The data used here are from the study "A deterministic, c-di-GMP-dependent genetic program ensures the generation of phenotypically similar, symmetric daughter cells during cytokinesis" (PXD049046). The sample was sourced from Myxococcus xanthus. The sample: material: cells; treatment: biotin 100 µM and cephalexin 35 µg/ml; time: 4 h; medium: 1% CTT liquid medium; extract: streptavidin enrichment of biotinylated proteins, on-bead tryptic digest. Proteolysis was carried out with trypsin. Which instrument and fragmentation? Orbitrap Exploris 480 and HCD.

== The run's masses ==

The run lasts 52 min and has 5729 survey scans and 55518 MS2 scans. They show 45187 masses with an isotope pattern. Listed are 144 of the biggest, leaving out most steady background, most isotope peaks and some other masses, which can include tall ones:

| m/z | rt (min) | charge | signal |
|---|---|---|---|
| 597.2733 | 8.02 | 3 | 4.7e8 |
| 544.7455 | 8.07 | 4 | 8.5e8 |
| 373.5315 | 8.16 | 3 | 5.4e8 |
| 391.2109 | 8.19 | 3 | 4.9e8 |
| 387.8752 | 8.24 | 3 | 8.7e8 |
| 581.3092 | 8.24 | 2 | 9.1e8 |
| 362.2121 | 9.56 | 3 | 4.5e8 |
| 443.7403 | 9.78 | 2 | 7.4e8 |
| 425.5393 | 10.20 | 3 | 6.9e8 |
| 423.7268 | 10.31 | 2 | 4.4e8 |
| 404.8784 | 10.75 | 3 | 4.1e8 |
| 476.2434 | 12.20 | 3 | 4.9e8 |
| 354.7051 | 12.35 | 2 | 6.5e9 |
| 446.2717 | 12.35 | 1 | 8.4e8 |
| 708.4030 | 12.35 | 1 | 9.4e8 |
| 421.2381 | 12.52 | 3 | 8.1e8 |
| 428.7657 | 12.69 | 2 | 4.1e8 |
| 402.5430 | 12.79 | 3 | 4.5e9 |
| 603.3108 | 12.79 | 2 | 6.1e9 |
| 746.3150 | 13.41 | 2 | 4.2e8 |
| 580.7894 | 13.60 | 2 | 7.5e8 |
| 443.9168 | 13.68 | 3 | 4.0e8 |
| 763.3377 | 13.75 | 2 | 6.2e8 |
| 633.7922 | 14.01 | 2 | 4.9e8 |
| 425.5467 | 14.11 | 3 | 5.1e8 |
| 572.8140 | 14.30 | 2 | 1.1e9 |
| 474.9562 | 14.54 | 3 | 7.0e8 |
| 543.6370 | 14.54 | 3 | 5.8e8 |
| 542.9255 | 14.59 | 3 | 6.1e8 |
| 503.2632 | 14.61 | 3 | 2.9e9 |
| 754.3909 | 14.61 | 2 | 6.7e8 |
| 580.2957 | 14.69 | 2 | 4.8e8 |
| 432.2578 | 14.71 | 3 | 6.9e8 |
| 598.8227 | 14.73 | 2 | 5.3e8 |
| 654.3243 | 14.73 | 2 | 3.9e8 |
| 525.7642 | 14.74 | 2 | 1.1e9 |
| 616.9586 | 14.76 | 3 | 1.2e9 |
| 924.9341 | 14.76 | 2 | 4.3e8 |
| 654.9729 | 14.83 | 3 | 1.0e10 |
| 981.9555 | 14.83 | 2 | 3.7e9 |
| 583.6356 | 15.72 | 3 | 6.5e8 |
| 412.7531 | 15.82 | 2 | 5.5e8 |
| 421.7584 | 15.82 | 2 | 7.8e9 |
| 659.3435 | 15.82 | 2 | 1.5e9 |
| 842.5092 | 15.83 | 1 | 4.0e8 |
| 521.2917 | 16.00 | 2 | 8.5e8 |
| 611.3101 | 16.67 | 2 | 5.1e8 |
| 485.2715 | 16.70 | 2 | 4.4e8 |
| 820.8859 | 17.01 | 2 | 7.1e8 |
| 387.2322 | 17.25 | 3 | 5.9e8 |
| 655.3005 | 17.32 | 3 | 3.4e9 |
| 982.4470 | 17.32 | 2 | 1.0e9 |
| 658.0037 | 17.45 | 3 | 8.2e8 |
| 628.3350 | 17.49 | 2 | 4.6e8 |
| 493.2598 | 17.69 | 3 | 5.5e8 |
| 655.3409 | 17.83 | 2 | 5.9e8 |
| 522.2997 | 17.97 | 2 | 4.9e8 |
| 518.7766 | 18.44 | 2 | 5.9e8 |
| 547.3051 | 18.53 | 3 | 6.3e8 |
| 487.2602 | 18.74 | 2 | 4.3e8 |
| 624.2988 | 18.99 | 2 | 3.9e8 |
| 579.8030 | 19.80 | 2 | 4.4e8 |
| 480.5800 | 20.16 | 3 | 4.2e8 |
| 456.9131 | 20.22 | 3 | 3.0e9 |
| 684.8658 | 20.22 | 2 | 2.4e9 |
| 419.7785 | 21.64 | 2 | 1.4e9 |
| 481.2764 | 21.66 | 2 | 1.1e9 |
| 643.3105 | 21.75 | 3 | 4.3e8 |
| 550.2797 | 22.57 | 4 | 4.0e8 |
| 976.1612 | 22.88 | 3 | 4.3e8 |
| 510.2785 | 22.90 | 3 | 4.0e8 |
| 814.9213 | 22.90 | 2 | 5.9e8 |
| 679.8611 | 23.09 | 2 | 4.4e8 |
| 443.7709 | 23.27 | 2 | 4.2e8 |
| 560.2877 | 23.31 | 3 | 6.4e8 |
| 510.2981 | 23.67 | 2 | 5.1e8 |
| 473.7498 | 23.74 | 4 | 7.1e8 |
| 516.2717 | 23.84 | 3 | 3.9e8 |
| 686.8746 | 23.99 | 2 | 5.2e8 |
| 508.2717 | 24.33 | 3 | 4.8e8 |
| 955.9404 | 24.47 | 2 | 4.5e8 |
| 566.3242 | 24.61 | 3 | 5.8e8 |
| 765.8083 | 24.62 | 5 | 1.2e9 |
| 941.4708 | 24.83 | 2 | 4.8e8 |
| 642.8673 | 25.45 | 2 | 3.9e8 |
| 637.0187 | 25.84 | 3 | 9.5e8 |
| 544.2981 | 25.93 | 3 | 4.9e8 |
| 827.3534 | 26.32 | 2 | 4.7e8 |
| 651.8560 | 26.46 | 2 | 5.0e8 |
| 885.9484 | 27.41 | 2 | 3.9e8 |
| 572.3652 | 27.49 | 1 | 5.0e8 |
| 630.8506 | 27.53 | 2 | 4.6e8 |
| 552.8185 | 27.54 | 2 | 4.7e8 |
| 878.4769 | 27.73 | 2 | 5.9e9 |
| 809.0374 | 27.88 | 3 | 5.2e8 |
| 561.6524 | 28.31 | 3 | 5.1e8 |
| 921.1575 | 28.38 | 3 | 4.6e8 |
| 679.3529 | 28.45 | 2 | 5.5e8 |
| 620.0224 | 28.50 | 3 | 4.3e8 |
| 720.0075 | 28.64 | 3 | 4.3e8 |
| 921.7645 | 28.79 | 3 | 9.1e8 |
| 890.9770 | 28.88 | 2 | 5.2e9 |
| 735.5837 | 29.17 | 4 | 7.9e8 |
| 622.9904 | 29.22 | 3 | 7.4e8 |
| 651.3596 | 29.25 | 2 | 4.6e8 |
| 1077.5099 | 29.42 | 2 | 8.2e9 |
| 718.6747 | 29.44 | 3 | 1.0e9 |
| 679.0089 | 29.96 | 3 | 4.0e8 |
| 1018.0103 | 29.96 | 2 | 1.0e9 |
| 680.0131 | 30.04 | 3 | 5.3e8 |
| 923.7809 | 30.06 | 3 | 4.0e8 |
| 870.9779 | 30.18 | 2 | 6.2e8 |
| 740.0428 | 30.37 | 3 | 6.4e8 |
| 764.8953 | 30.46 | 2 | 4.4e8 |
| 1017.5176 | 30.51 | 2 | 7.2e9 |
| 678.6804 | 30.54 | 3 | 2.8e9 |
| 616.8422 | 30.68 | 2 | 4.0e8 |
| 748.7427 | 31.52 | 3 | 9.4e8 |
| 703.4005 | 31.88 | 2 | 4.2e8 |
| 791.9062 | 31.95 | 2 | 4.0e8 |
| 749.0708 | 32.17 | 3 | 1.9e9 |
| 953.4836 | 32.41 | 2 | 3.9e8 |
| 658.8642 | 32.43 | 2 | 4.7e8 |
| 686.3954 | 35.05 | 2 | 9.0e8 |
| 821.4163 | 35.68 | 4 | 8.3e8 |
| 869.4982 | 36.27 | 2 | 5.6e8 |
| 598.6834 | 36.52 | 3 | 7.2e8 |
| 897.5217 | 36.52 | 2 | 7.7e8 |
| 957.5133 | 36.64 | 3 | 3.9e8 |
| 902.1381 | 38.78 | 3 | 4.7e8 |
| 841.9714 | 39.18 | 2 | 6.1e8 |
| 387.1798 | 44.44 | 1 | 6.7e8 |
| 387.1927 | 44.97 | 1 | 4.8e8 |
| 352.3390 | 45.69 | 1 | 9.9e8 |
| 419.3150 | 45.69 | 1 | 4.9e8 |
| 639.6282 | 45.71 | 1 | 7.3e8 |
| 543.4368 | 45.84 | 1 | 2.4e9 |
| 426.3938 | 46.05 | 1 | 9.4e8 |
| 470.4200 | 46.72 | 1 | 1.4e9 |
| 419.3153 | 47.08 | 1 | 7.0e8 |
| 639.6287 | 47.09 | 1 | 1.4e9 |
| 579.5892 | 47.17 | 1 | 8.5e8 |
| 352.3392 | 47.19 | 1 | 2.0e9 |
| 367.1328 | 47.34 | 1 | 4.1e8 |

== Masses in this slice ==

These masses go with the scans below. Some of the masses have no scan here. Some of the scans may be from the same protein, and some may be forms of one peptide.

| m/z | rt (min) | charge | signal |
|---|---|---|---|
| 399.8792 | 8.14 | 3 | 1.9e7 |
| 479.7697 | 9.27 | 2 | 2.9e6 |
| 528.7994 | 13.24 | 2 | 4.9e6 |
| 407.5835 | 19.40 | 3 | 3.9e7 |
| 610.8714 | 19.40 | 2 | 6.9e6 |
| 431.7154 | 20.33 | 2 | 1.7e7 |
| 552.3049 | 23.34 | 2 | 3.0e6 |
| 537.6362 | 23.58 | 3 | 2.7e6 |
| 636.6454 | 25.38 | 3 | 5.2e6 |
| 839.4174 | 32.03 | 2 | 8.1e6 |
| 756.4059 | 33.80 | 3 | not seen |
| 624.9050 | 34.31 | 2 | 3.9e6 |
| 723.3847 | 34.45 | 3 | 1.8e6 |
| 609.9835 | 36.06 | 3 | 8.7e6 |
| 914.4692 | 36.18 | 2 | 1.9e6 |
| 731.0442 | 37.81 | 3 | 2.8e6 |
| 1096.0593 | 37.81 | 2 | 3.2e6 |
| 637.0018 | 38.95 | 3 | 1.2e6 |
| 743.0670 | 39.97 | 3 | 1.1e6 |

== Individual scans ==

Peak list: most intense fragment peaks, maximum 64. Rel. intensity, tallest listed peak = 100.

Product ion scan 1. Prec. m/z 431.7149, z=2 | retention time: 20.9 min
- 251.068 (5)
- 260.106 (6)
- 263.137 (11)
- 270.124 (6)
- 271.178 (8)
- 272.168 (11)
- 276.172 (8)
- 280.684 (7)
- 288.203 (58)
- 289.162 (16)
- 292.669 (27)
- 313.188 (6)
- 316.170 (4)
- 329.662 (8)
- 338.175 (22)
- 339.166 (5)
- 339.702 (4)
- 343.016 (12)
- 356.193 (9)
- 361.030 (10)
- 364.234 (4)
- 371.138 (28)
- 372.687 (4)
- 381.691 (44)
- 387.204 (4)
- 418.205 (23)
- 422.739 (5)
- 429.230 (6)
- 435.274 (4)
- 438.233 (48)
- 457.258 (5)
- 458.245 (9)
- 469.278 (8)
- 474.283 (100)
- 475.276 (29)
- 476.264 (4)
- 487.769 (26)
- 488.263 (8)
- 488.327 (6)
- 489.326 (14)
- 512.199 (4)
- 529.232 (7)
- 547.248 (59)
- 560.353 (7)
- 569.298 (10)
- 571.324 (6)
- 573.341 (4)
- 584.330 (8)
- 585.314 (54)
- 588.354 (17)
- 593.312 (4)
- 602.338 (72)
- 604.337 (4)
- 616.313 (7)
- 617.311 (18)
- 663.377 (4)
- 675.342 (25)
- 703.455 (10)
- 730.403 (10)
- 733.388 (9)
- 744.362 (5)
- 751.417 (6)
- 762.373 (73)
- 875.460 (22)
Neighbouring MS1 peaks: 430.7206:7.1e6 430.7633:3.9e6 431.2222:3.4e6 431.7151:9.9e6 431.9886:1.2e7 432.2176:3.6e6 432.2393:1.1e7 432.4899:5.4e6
Call: unknown
Several fragments fit a peptide of similar m/z: FKAQIYVLSKEEGGR/4 at m/z 431.99, with b2 276.172, y3 289.162, y4 418.205, y5 547.248, b5 588.354, y6 675.342, b6 751.417, y7 762.373, y8 875.460

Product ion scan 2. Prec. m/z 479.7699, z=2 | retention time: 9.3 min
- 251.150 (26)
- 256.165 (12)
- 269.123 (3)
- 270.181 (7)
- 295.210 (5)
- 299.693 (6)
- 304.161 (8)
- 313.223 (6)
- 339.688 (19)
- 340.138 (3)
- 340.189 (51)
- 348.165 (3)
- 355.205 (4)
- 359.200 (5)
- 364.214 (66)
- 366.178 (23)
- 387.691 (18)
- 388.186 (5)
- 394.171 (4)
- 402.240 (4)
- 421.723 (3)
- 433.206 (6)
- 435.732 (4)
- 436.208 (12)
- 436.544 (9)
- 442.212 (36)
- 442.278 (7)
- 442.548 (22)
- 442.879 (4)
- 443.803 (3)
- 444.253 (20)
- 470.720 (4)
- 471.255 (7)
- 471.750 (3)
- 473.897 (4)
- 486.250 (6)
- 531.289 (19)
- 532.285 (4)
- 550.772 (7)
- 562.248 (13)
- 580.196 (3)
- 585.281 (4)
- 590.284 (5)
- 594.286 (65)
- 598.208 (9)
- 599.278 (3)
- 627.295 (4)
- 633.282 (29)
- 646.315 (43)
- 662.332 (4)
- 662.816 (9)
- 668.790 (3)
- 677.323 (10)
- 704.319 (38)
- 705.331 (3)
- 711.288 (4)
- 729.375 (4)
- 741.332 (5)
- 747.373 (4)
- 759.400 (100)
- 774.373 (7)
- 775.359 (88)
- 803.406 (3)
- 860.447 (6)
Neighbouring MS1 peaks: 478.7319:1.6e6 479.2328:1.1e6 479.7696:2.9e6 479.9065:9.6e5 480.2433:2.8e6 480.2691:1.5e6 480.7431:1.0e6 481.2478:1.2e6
Call: AKLDEQVR
Certainty: confident, 99%
Other candidates: none found
Source protein: non-specific serine/threonine protein kinase (MXAN_4841, Q1D2X1)
Ions assigned:
m/z 402.240: y3
m/z 531.289: y4
m/z 646.315: y5
m/z 759.400: y6
m/z 444.253: y7++
m/z 313.223: b3
m/z 435.732: y7-NH3++
m/z 295.210: b3-H2O
m/z 471.255: prec-NH3++
Further peaks fit a co-eluting peptide: ALAAAEEER/2 at m/z 480.24, with b3 256.165, y2 304.161, y3 433.206, y4 562.248, y5 633.282, y6 704.319, y7 775.359

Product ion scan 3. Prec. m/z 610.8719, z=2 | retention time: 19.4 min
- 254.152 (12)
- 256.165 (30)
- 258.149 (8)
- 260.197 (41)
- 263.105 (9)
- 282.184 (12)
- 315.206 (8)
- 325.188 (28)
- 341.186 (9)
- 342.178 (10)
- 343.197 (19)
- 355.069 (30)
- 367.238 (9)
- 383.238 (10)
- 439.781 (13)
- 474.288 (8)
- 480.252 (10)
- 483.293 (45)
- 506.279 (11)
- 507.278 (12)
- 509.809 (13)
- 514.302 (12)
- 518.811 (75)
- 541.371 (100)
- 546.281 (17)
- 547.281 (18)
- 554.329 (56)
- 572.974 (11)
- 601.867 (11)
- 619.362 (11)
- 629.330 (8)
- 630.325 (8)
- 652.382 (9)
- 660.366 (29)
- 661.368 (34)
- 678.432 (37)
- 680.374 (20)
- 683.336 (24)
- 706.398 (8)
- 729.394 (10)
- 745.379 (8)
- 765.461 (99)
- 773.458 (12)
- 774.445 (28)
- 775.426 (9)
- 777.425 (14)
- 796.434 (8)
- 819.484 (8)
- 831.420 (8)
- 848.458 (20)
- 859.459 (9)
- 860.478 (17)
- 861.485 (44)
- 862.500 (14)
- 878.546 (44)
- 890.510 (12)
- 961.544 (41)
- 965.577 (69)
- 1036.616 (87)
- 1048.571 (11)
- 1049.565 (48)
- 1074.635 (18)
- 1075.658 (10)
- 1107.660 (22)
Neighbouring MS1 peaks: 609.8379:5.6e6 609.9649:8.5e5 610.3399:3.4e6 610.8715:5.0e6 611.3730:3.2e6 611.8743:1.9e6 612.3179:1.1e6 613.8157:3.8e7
Call: LAASLSHPAILK
Certainty: confident, 99%
Other candidates: none found
Source protein: non-specific serine/threonine protein kinase (MXAN_4841, Q1D2X1)
Ions assigned:
m/z 260.197: y2
m/z 541.371: y5
m/z 678.432: y6
m/z 765.461: y7
m/z 383.238: y7++
m/z 878.546: y8
m/z 439.781: y8++
m/z 965.577: y9
m/z 483.293: y9++
m/z 1036.616: y10
m/z 518.811: y10++
m/z 1107.660: y11
m/z 554.329: y11++
m/z 256.165: b3
m/z 343.197: b4
m/z 680.374: b7
m/z 777.425: b8
m/z 848.458: b9
m/z 961.544: b10
m/z 1074.635: b11
m/z 474.288: y9-H2O++
m/z 509.809: y10-H2O++
m/z 325.188: b4-H2O
m/z 652.382: a7
m/z 601.867: prec-H2O++

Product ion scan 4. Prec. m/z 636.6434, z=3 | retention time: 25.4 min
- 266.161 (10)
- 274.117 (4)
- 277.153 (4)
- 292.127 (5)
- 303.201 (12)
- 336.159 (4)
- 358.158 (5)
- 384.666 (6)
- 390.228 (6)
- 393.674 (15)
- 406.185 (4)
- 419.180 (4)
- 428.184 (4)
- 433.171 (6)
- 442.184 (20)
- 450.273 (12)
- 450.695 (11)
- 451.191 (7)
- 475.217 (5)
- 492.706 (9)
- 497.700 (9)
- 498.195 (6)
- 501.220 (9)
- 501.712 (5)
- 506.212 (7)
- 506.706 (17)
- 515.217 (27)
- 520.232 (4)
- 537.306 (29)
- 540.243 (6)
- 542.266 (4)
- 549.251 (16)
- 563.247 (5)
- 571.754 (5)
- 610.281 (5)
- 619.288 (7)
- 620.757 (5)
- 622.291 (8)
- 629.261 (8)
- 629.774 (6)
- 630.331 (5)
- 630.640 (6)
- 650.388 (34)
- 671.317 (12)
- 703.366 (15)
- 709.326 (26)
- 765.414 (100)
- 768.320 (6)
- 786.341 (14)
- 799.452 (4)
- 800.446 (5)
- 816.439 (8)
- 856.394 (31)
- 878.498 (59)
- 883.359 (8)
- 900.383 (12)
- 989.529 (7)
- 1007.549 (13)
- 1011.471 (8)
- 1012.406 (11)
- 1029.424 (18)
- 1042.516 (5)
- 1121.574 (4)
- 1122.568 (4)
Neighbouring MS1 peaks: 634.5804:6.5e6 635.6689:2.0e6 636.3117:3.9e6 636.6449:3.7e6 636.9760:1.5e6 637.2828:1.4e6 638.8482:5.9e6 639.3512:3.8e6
Call: HKFEEDNELDLSFGVK as its M+1 isotope
Certainty: confident, 99%
Other candidates: none found
Source protein: PilT (pilT, Q6LE25)
Ions assigned:
m/z 303.201: y3
m/z 450.273: y4
m/z 537.306: y5
m/z 650.388: y6
m/z 765.414: y7
m/z 878.498: y8
m/z 1007.549: y9
m/z 1121.574: y10
m/z 266.161: b2
m/z 542.266: b4
m/z 671.317: b5
m/z 336.159: b5++
m/z 786.341: b6
m/z 393.674: b6++
m/z 900.383: b7
m/z 450.695: b7++
m/z 1029.424: b8
m/z 515.217: b8++
m/z 571.754: b9++
m/z 629.261: b10++
m/z 989.529: y9-H2O
m/z 768.320: b6-H2O
m/z 384.666: b6-H2O++
m/z 883.359: b7-NH3
m/z 442.184: b7-NH3++
m/z 1012.406: b8-NH3
m/z 506.212: b8-H2O++
m/z 506.706: b8-NH3++
m/z 563.247: b9-NH3++
m/z 620.757: b10-NH3++
m/z 630.640: prec-NH3+++
m/z 274.117: internal SFG-H2O
m/z 292.127: internal SFG
m/z 358.158: internal ELD
m/z 1122.568: y10 iso1

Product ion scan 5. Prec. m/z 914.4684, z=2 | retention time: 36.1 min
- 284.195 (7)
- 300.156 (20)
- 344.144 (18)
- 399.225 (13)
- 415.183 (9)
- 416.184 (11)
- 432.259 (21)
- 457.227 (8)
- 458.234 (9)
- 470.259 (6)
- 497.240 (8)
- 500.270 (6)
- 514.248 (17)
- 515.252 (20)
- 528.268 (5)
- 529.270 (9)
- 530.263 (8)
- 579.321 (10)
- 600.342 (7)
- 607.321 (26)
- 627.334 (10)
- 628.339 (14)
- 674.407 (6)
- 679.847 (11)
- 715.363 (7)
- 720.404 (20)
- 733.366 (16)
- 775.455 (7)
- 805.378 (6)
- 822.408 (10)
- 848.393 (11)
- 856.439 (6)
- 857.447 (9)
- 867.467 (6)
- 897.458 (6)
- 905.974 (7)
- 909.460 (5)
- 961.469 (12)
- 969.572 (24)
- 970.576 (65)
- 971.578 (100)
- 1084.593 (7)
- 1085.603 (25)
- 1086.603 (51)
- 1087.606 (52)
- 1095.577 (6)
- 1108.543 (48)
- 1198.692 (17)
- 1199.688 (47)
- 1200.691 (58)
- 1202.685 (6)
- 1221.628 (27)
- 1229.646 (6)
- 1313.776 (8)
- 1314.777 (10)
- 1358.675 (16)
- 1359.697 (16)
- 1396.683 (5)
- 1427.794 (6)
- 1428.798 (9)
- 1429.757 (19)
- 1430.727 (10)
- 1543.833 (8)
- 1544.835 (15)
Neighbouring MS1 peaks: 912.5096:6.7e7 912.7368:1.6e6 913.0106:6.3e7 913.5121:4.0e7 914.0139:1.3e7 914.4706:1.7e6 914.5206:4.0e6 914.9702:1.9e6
Call: AIDVAHIFIDWDGTVR
Certainty: confident, 99%
Other candidates: none found
Source protein: non-specific serine/threonine protein kinase (MXAN_4841, Q1D2X1)
Ions assigned:
m/z 432.259: y4
m/z 733.366: y6
m/z 848.393: y7
m/z 961.469: y8
m/z 1108.543: y9
m/z 1221.628: y10
m/z 1358.675: y11
m/z 679.847: y11++
m/z 715.363: y12++
m/z 822.408: y14++
m/z 300.156: b3
m/z 399.225: b4
m/z 470.259: b5
m/z 607.321: b6
m/z 720.404: b7
m/z 867.467: b8
m/z 1095.577: b10
m/z 1396.683: b12
m/z 529.270: y5-H2O
m/z 530.263: y5-NH3
m/z 579.321: a6
m/z 905.974: prec-NH3++

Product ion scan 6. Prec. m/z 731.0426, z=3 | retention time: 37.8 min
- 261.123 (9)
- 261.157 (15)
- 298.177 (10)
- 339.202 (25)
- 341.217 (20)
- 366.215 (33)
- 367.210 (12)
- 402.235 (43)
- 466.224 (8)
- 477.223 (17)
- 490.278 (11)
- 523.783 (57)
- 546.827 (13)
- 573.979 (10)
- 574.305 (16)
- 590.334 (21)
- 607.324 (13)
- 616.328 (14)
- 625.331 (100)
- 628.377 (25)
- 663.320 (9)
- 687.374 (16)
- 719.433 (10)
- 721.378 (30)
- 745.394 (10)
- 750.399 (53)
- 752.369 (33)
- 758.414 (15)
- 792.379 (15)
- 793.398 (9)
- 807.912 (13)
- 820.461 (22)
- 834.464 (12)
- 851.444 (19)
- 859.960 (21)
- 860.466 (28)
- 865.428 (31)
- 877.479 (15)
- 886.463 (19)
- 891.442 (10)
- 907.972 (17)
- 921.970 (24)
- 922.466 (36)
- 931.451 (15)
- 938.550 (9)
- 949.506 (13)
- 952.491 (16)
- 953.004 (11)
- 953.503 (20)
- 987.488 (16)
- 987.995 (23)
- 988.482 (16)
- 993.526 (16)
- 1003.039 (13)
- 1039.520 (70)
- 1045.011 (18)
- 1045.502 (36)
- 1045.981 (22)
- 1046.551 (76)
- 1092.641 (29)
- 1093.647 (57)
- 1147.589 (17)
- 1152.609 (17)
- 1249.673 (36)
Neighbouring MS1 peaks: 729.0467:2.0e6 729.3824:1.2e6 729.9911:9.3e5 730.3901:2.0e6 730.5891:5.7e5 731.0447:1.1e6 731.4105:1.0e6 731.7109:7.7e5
Call: NLLFC[+57.0215]PDAITPEVMGSLSVK
Certainty: probable, 90%
Other candidates: none found
Source protein: non-specific serine/threonine protein kinase (MXAN_4841, Q1D2X1)
Ions assigned:
m/z 721.378: y7
m/z 820.461: y8
m/z 949.506: y9
m/z 1046.551: y10
m/z 523.783: y10++
m/z 1147.589: y11
m/z 574.305: y11++
m/z 341.217: b3
m/z 931.451: b8
Further peaks fit a co-eluting peptide: LVPLSTVFDAFPR/2 at m/z 731.41, with y4 490.278, y6 752.369, y7 851.444, y8 952.491, y9 1039.520, y10 1152.609

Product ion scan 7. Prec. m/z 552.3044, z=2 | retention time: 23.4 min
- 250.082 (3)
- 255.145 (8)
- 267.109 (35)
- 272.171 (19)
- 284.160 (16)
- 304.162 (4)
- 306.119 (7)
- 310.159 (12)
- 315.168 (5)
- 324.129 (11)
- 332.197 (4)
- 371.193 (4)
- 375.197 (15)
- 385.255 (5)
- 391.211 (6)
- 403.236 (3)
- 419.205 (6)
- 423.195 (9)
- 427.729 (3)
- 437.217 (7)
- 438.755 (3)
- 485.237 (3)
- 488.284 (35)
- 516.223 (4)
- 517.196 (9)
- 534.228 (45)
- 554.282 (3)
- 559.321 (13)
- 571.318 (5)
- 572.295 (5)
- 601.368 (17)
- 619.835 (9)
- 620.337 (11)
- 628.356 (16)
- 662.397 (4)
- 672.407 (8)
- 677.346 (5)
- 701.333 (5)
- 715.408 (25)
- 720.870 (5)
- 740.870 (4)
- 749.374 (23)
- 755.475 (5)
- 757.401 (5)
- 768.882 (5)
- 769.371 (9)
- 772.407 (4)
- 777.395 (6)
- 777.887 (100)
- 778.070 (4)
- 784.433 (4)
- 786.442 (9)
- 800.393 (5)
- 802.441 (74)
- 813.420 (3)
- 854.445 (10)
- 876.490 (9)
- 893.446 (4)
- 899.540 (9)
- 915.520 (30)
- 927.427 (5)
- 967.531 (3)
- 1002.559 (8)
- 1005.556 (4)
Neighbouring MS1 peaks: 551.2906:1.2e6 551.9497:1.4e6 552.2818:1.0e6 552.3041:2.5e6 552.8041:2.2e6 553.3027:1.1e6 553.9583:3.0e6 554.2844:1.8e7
Call: TSLSNILAER
Certainty: confident, 99%
Other candidates: none found
Source protein: Deoxyadenosine kinase (BHS09_09785, A0A4Y6ADQ9)
Ions assigned:
m/z 304.162: y2
m/z 375.197: y3
m/z 488.284: y4
m/z 601.368: y5
m/z 715.408: y6
m/z 802.441: y7
m/z 915.520: y8
m/z 1002.559: y9
m/z 784.433: y7-H2O
m/z 284.160: b3-H2O
m/z 371.193: b4-H2O
m/z 485.237: b5-H2O
m/z 315.168: internal LSN
Further peaks fit a co-eluting peptide: VGGSNRDLPEGWIPR/3 at m/z 551.62, with y2 272.171, y3 385.255, y5 628.356, y6 757.401, y8 967.531

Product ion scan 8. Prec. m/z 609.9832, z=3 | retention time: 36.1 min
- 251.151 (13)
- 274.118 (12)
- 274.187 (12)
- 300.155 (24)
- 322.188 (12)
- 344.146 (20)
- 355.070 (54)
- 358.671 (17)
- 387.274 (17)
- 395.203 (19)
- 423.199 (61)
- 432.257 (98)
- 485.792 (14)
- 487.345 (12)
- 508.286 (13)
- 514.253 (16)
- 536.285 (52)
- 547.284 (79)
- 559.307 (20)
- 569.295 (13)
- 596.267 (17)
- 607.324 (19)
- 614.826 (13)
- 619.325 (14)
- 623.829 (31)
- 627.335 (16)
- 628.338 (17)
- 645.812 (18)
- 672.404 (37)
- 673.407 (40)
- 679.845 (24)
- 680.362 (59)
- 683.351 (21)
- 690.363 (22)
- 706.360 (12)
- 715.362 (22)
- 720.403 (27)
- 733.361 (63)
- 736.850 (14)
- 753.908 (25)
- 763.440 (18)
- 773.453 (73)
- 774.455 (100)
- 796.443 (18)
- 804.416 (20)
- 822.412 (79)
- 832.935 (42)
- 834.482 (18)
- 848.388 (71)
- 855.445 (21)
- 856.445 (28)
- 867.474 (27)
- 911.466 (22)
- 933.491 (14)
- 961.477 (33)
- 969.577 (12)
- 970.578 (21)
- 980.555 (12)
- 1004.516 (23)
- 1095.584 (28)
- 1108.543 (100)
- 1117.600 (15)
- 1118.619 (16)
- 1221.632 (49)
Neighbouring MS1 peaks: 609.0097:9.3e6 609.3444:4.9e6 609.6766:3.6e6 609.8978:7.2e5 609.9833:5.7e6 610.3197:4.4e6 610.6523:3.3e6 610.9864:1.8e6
Same neutral mass as scan 5, at another charge and at about the same time. The peaks in common include scan 5's y6, y7, y8, y9, y10, y11++, y12++ and y14++.
Call: AIDVAHIFIDWDGTVR
Certainty: confident, 99%
Other candidates: none found
Source protein: non-specific serine/threonine protein kinase (MXAN_4841, Q1D2X1)
Ions assigned:
m/z 274.187: y2
m/z 432.257: y4
m/z 547.284: y5
m/z 733.361: y6
m/z 848.388: y7
m/z 961.477: y8
m/z 1108.543: y9
m/z 1221.632: y10
m/z 679.845: y11++
m/z 715.362: y12++
m/z 822.412: y14++
m/z 300.155: b3
m/z 607.324: b6
m/z 720.403: b7
m/z 867.474: b8
m/z 980.555: b9
m/z 1095.584: b10
m/z 358.671: y6-NH3++
m/z 706.360: y12-H2O++
m/z 251.151: internal HI
m/z 322.188: internal AHI
m/z 423.199: internal DVAH
Further peaks fit a co-eluting peptide: VALDDILDPVTGEVLVR/3 at m/z 608.67, with y3 387.274, b5 514.253, b6 627.335, y6 672.404, y7 773.453, b8 855.445, y9 969.577

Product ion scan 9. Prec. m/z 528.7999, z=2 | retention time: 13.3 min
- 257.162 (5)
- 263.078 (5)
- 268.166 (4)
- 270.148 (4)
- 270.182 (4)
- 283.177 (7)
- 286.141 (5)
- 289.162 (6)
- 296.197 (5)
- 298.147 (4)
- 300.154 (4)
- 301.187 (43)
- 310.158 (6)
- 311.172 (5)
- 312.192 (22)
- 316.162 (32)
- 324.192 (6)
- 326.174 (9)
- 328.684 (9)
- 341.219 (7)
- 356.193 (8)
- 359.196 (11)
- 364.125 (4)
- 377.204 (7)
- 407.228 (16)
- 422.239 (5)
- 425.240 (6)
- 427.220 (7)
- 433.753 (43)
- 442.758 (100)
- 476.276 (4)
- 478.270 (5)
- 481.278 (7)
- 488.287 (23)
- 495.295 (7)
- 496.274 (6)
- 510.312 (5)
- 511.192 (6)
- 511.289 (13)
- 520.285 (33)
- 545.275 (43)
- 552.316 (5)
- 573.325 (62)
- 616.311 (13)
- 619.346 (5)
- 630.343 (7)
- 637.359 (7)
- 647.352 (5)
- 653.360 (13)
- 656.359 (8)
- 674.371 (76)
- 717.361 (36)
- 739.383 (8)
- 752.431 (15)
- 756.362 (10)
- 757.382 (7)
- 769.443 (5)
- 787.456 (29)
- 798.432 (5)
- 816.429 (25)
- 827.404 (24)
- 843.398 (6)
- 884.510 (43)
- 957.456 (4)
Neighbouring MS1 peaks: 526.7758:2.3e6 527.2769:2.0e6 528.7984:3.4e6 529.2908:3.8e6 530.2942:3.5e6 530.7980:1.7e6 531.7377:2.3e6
Call: TAPLTPVETK
Certainty: confident, 99%
Other candidates: none found
Source protein: PilT (pilT, Q6LE25)
Ions assigned:
m/z 377.204: y3
m/z 476.276: y4
m/z 573.325: y5
m/z 674.371: y6
m/z 787.456: y7
m/z 884.510: y8
m/z 442.758: y8++
m/z 270.148: b3
m/z 359.196: y3-H2O
m/z 656.359: y6-H2O
m/z 328.684: y6-H2O++
m/z 769.443: y7-H2O
m/z 433.753: y8-H2O++
m/z 520.285: prec-NH3++
m/z 312.192: internal PLT
m/z 326.174: internal PVE
m/z 427.220: internal TPVE
m/z 637.359: internal PLTPVE
Further peaks fit a co-eluting peptide: QLVTAPM[+15.9949]PGK/2 at m/z 529.29, with y3 301.187, b3 341.219, y5 545.275, y6 616.311, y7 717.361, y8 816.429

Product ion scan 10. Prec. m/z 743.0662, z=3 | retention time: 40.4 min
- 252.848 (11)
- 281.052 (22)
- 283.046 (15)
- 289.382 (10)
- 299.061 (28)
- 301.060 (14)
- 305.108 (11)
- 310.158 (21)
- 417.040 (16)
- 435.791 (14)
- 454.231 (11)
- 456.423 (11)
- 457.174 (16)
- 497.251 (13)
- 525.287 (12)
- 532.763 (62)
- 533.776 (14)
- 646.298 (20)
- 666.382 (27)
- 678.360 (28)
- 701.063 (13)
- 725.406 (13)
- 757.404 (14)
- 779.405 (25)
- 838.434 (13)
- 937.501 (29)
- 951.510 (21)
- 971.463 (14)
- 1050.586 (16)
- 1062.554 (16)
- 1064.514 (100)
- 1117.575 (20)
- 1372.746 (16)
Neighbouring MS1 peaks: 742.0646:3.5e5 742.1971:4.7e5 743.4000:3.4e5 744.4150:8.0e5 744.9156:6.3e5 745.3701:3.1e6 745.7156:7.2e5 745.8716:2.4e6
Call: VPVDAAIVDGLLPGMTGADFIR
Certainty: probable, 90%
Other candidates: none found
Source protein: Diguanylate cyclase (BHS09_36895, A0AAE6G6Y9)
Ions assigned:
m/z 678.360: y6
m/z 779.405: y7
m/z 1064.514: y10
m/z 532.763: y10++
m/z 666.382: b7
m/z 937.501: b10
m/z 1050.586: b11
m/z 454.231: internal PVDAA

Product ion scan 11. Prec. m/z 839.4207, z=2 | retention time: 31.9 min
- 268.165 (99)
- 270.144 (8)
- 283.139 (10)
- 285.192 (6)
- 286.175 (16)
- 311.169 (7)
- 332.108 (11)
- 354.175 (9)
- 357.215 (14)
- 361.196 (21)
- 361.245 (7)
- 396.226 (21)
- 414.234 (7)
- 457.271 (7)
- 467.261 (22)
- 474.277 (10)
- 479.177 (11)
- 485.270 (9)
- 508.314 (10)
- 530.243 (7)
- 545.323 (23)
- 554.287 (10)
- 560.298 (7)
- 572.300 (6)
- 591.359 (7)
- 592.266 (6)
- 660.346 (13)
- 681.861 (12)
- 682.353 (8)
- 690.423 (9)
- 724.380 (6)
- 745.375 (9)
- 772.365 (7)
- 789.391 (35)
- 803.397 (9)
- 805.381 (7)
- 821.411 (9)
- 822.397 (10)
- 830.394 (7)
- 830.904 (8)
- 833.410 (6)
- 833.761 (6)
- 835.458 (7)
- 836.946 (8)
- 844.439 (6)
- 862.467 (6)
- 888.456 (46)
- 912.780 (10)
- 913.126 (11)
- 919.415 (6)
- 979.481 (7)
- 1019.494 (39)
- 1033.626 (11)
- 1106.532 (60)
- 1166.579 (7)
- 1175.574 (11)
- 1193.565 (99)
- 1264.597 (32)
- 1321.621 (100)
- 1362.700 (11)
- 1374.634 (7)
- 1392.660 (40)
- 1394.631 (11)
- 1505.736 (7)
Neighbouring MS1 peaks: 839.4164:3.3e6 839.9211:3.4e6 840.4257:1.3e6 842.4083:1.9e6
Call: ATLAGASSMVEDAIWR
Certainty: confident, 99%
Other candidates: none found
Source protein: non-specific serine/threonine protein kinase (MXAN_4841, Q1D2X1)
Ions assigned:
m/z 361.196: y2
m/z 474.277: y3
m/z 545.323: y4
m/z 660.346: y5
m/z 789.391: y6
m/z 888.456: y7
m/z 1019.494: y8
m/z 1106.532: y9
m/z 1193.565: y10
m/z 1264.597: y11
m/z 1321.621: y12
m/z 1392.660: y13
m/z 1505.736: y14
m/z 286.175: b3
m/z 357.215: b4
m/z 414.234: b5
m/z 485.270: b6
m/z 572.300: b7
m/z 1175.574: y10-H2O
m/z 1374.634: y13-H2O
m/z 268.165: b3-H2O
m/z 396.226: b5-H2O
m/z 467.261: b6-H2O
m/z 554.287: b7-H2O
m/z 772.365: b9-H2O
m/z 830.904: prec-NH3++

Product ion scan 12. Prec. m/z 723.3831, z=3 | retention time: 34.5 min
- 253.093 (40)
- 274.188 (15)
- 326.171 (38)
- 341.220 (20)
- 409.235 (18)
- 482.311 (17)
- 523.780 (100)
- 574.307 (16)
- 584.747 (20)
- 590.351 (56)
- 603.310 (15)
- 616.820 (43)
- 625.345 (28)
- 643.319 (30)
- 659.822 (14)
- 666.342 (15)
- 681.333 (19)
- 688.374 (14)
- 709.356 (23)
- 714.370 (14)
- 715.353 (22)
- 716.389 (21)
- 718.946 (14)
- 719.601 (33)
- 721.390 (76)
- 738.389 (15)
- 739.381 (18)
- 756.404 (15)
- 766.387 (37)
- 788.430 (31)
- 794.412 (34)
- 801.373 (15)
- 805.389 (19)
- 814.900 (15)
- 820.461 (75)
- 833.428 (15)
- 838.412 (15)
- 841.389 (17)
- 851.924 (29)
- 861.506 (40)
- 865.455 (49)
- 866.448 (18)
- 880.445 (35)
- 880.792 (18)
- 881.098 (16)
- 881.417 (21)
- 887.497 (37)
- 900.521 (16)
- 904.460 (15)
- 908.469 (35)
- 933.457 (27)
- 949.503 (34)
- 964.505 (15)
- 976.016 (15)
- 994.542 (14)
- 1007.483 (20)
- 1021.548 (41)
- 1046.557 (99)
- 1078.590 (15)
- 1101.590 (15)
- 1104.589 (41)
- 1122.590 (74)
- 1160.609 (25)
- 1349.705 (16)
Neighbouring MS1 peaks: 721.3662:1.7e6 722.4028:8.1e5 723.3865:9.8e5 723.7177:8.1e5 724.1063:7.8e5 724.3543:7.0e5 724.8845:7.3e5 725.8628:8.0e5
Call: NLLFHPDAITPEVMGSLSVK
Certainty: possible, 45%
Other candidates: NLLFHPDALTPEVMGSLSVK (possible, 45%)
The sequence fits with Ile and with Leu.
Source protein: a variant or close relative of non-specific serine/threonine protein kinase (MXAN_4841, Q1D2X1)
Ions assigned (best match):
m/z 590.351: y6
m/z 721.390: y7
m/z 820.461: y8
m/z 949.503: y9
m/z 1046.557: y10
m/z 523.780: y10++
m/z 574.307: y11++
m/z 341.220: b3
m/z 625.345: b5
m/z 908.469: b8
m/z 1021.548: b9
m/z 1122.590: b10
m/z 1104.589: b10-H2O
m/z 666.342: b12-NH3++
m/z 326.171: internal PEV

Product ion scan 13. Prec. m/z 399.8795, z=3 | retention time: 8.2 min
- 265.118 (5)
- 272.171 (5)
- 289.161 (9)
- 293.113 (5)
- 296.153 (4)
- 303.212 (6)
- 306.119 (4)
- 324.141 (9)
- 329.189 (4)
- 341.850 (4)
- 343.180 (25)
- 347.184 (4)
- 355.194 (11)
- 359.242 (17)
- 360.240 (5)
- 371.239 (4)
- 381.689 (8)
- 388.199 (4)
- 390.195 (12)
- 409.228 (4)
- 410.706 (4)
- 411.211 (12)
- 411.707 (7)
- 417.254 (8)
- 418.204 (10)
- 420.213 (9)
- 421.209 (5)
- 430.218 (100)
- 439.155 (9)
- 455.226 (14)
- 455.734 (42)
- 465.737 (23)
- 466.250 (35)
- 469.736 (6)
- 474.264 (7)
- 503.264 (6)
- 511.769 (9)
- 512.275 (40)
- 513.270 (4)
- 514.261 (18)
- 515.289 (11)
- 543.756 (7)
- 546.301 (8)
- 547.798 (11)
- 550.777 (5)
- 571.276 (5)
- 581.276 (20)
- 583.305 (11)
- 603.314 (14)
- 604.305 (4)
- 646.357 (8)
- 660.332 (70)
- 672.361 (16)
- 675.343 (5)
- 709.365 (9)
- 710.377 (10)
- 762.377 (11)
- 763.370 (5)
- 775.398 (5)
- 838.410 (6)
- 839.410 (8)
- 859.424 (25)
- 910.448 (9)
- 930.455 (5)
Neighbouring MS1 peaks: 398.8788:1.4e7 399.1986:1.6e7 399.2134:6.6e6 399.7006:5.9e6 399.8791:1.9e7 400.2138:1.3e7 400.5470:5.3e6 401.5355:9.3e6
Call: AVPAPSEKEGGR
Certainty: confident, 99%
Other candidates: none found
Source protein: non-specific serine/threonine protein kinase (MXAN_4841, Q1D2X1)
Ions assigned:
m/z 289.161: y3
m/z 418.204: y4
m/z 546.301: y5
m/z 675.343: y6
m/z 762.377: y7
m/z 381.689: y7++
m/z 859.424: y8
m/z 430.218: y8++
m/z 930.455: y9
m/z 465.737: y9++
m/z 514.261: y10++
m/z 421.209: y8-H2O++
m/z 571.276: internal PSEKE
Further peaks fit a co-eluting peptide: TALAEKDGPHR/3 at m/z 398.88, with y3 409.228, y4 466.250, y5 581.276, y7 838.410

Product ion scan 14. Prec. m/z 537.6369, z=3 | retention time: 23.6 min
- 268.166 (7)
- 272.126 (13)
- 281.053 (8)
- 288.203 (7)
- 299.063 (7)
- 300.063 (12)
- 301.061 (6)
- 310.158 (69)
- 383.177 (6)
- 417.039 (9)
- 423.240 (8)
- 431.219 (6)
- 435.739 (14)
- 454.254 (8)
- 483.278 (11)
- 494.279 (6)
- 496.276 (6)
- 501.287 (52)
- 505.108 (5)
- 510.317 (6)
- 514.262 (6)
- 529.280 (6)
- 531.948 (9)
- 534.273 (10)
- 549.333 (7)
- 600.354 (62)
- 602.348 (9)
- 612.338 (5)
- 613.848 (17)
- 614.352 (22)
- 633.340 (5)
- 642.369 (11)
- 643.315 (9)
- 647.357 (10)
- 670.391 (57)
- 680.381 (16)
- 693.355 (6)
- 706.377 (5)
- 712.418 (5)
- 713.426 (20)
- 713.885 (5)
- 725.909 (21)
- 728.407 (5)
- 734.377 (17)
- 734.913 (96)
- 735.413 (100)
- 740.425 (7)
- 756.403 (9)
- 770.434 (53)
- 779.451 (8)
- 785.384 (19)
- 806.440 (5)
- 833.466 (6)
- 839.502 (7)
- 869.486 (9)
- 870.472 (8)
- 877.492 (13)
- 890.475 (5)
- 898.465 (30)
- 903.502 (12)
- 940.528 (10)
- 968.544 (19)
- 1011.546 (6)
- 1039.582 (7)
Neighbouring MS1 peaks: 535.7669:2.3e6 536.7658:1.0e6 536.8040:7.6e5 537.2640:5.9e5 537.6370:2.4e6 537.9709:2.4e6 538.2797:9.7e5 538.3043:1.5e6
Call: AAELERDLIVK[+226.0776]K
Certainty: probable, 85%
Other candidates: AAELERDLIVKK[+226.0776] (unlikely, 5%)
Positional isomers that this scan does not fully resolve.
Source protein: Fis family transcriptional regulator (BHS09_17500, A0AAE6KSX1)
Ions assigned (best match):
m/z 501.287: y2
m/z 600.354: y3
m/z 713.426: y4
m/z 549.333: y7++
m/z 613.848: y8++
m/z 670.391: y9++
m/z 734.913: y10++
m/z 770.434: y11++
m/z 272.126: b3
m/z 785.384: b7
m/z 898.465: b8
m/z 1011.546: b9
m/z 483.278: y2-H2O
m/z 725.909: y10-H2O++
m/z 870.472: a8
m/z 514.262: internal LERD
m/z 614.352: y8++ iso1
m/z 735.413: y10++ iso1

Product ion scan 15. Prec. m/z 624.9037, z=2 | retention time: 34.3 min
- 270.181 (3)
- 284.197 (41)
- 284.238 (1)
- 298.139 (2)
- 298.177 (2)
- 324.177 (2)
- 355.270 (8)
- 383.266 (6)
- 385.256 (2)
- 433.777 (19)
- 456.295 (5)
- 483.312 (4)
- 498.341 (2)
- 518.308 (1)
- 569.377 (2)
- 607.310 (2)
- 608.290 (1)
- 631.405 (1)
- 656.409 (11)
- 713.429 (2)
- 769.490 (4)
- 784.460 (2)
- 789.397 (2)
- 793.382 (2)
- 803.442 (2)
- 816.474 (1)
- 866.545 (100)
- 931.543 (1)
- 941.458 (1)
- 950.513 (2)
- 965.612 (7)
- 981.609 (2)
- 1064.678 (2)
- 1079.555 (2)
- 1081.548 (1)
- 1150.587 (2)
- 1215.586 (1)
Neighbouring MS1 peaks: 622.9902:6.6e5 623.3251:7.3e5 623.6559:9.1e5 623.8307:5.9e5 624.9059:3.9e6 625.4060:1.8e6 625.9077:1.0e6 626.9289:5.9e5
Call: LAVVPISLPALR
Certainty: confident, 99%
Other candidates: none found
Source protein: Fis family transcriptional regulator (BHS09_17500, A0AAE6KSX1)
Ions assigned:
m/z 456.295: y4
m/z 569.377: y5
m/z 656.409: y6
m/z 769.490: y7
m/z 866.545: y8
m/z 433.777: y8++
m/z 965.612: y9
m/z 483.312: y9++
m/z 1064.678: y10
m/z 284.197: b3
m/z 383.266: b4
m/z 355.270: a4
m/z 270.181: internal AVV
m/z 298.177: internal PIS
Further peaks fit a co-eluting peptide: AHIEGVEGFFASQLPLR/3 at m/z 624.33, with y3 385.256, y4 498.341, y6 713.429, b8 793.382, y8 931.543

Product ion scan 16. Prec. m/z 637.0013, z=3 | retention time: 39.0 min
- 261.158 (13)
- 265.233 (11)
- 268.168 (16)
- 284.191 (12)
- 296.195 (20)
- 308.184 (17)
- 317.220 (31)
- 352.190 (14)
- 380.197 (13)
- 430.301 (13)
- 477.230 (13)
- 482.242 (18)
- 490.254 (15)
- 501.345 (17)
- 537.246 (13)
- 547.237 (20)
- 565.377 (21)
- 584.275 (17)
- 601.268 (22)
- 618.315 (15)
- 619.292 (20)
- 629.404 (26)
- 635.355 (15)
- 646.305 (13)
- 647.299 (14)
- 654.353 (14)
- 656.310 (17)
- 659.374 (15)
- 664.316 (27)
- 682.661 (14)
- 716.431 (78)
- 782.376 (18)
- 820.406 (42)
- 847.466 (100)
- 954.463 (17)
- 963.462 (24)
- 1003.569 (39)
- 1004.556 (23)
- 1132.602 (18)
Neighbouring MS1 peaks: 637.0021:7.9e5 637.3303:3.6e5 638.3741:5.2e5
Call: AQMSFVLEGVMSQALVAK
Certainty: confident, 99%
Other candidates: none found
Source protein: PilT (pilT, Q6LE25)
Ions assigned:
m/z 317.220: y3
m/z 430.301: y4
m/z 501.345: y5
m/z 629.404: y6
m/z 716.431: y7
m/z 847.466: y8
m/z 1003.569: y10
m/z 1132.602: y11
m/z 664.316: b6
m/z 963.462: b9
m/z 547.237: b5-H2O
m/z 646.305: b6-H2O

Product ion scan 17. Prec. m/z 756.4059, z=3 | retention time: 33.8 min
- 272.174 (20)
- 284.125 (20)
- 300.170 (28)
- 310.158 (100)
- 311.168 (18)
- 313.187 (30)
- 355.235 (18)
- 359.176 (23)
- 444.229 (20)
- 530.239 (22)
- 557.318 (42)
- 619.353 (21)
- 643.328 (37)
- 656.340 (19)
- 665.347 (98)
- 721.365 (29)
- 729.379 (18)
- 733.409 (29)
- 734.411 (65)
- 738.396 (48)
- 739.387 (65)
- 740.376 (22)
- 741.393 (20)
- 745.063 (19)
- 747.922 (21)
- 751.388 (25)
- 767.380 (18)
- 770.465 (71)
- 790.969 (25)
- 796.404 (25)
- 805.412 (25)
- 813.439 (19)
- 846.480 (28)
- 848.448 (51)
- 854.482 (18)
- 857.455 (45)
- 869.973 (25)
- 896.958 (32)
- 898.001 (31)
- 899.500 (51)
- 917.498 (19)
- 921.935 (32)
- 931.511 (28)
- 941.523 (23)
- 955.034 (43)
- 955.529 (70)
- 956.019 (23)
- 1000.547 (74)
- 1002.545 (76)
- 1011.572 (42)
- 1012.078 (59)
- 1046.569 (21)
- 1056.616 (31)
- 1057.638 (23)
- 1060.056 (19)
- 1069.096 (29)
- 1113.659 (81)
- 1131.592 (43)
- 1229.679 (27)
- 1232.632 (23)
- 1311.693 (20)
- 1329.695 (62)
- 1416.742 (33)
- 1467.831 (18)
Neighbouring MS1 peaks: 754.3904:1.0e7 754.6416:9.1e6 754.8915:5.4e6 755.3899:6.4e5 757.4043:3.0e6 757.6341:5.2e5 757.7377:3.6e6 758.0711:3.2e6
Call: MNLNDVIK[+226.0776]GPLITEKLDK
Certainty: probable, 90%
Other candidates: none found
Source protein: Large ribosomal subunit protein uL23 (rplW, Q1D773)
Ions assigned:
m/z 733.409: y6
m/z 846.480: y7
m/z 1056.616: y9
m/z 1113.659: y10
m/z 1467.831: y11
m/z 734.411: y11++
m/z 790.969: y12++
m/z 898.001: y14++
m/z 955.034: y15++
m/z 1011.572: y16++
m/z 359.176: b3
m/z 1002.545: y16-H2O++
m/z 955.529: y15++ iso1
m/z 1012.078: y16++ iso1

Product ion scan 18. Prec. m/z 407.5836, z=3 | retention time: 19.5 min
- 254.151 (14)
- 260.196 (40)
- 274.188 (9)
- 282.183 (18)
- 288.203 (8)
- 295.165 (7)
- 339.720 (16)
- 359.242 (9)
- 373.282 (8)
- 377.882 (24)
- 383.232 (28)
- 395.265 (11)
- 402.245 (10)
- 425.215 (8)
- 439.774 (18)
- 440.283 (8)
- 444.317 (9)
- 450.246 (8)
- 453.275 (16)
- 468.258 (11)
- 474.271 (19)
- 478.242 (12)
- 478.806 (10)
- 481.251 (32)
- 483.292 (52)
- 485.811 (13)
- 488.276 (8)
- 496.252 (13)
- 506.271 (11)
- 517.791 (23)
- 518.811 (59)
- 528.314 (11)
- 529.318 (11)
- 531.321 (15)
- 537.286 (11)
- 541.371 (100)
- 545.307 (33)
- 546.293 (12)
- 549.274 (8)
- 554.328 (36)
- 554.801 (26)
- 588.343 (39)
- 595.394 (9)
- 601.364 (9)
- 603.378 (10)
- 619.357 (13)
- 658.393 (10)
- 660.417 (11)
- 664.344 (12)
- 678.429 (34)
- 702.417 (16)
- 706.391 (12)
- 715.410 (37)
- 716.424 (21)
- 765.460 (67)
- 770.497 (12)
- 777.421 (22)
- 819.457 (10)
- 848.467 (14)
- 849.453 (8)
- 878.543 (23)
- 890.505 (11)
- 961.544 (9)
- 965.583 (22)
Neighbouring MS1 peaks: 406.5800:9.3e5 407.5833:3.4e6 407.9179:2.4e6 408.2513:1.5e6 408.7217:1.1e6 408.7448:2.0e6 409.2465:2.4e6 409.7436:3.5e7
The same neutral mass as scan 3, in a different charge state and at about the same time. The peaks in common include that scan's y7, y7++, y8, y8++, y9, y9++, y10++ and y11++.
Call: LAASLSHPAILK
Certainty: confident, 99%
Other candidates: none found
Source protein: non-specific serine/threonine protein kinase (MXAN_4841, Q1D2X1)
Ions assigned:
m/z 260.196: y2
m/z 373.282: y3
m/z 444.317: y4
m/z 541.371: y5
m/z 678.429: y6
m/z 339.720: y6++
m/z 765.460: y7
m/z 383.232: y7++
m/z 878.543: y8
m/z 439.774: y8++
m/z 965.583: y9
m/z 483.292: y9++
m/z 518.811: y10++
m/z 554.328: y11++
m/z 777.421: b8
m/z 848.467: b9
m/z 961.544: b10
m/z 282.183: internal PAI
m/z 395.265: internal PAIL
m/z 425.215: internal SLSH

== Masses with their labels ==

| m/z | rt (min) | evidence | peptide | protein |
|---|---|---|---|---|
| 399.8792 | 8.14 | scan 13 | AVPAPSEKEGGR | non-specific serine/threonine protein kinase (Q1D2X1) |
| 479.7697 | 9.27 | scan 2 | AKLDEQVR | non-specific serine/threonine protein kinase (Q1D2X1) |
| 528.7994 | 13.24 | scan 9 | TAPLTPVETK | pilT |
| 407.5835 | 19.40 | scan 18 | LAASLSHPAILK | non-specific serine/threonine protein kinase (Q1D2X1) |
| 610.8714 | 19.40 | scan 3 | LAASLSHPAILK | non-specific serine/threonine protein kinase (Q1D2X1) |
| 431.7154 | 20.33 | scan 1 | unknown | - |
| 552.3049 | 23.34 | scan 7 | TSLSNILAER | Deoxyadenosine kinase (A0A4Y6ADQ9) |
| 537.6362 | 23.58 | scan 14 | AAELERDLIVK[+226.0776]K (site uncertain) | Fis family transcriptional regulator (A0AAE6KSX1) |
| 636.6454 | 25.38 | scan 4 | HKFEEDNELDLSFGVK as its M+1 isotope | pilT |
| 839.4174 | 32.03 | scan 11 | ATLAGASSMVEDAIWR | non-specific serine/threonine protein kinase (Q1D2X1) |
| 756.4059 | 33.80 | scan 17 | MNLNDVIK[+226.0776]GPLITEKLDK | rplW |
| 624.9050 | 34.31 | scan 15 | LAVVPISLPALR | Fis family transcriptional regulator (A0AAE6KSX1) |
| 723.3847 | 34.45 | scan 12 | NLLFHPDAITPEVMGSLSVK (I or L uncertain) | a variant or close relative of non-specific serine/threonine protein kinase (Q1D2X1) |
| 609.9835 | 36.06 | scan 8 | AIDVAHIFIDWDGTVR | non-specific serine/threonine protein kinase (Q1D2X1) |
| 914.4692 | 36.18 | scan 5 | AIDVAHIFIDWDGTVR | non-specific serine/threonine protein kinase (Q1D2X1) |
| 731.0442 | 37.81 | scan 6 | NLLFC[+57.0215]PDAITPEVMGSLSVK | non-specific serine/threonine protein kinase (Q1D2X1) |
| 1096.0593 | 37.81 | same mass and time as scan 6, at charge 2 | NLLFC[+57.0215]PDAITPEVMGSLSVK | non-specific serine/threonine protein kinase (Q1D2X1) |
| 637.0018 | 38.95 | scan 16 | AQMSFVLEGVMSQALVAK | pilT |
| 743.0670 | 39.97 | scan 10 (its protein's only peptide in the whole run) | VPVDAAIVDGLLPGMTGADFIR | Diguanylate cyclase (A0AAE6G6Y9) (rests on one peptide) |

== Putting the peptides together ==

- Scans 2, 3, 5, 6, 8, 11, 12, 13 and 18: 7 peptides of non-specific serine/threonine protein kinase (MXAN_4841, Q1D2X1) or of its close relatives.
- Scans 4, 9 and 16: 3 peptides of PilT (pilT, Q6LE25). These scans cover residues 40-49, 62-77 and 255-272 of its 372 residues.
- Scans 14 and 15: 2 peptides of Fis family transcriptional regulator (BHS09_17500, A0AAE6KSX1). These scans cover residues 298-309 and 418-429 of its 474 residues.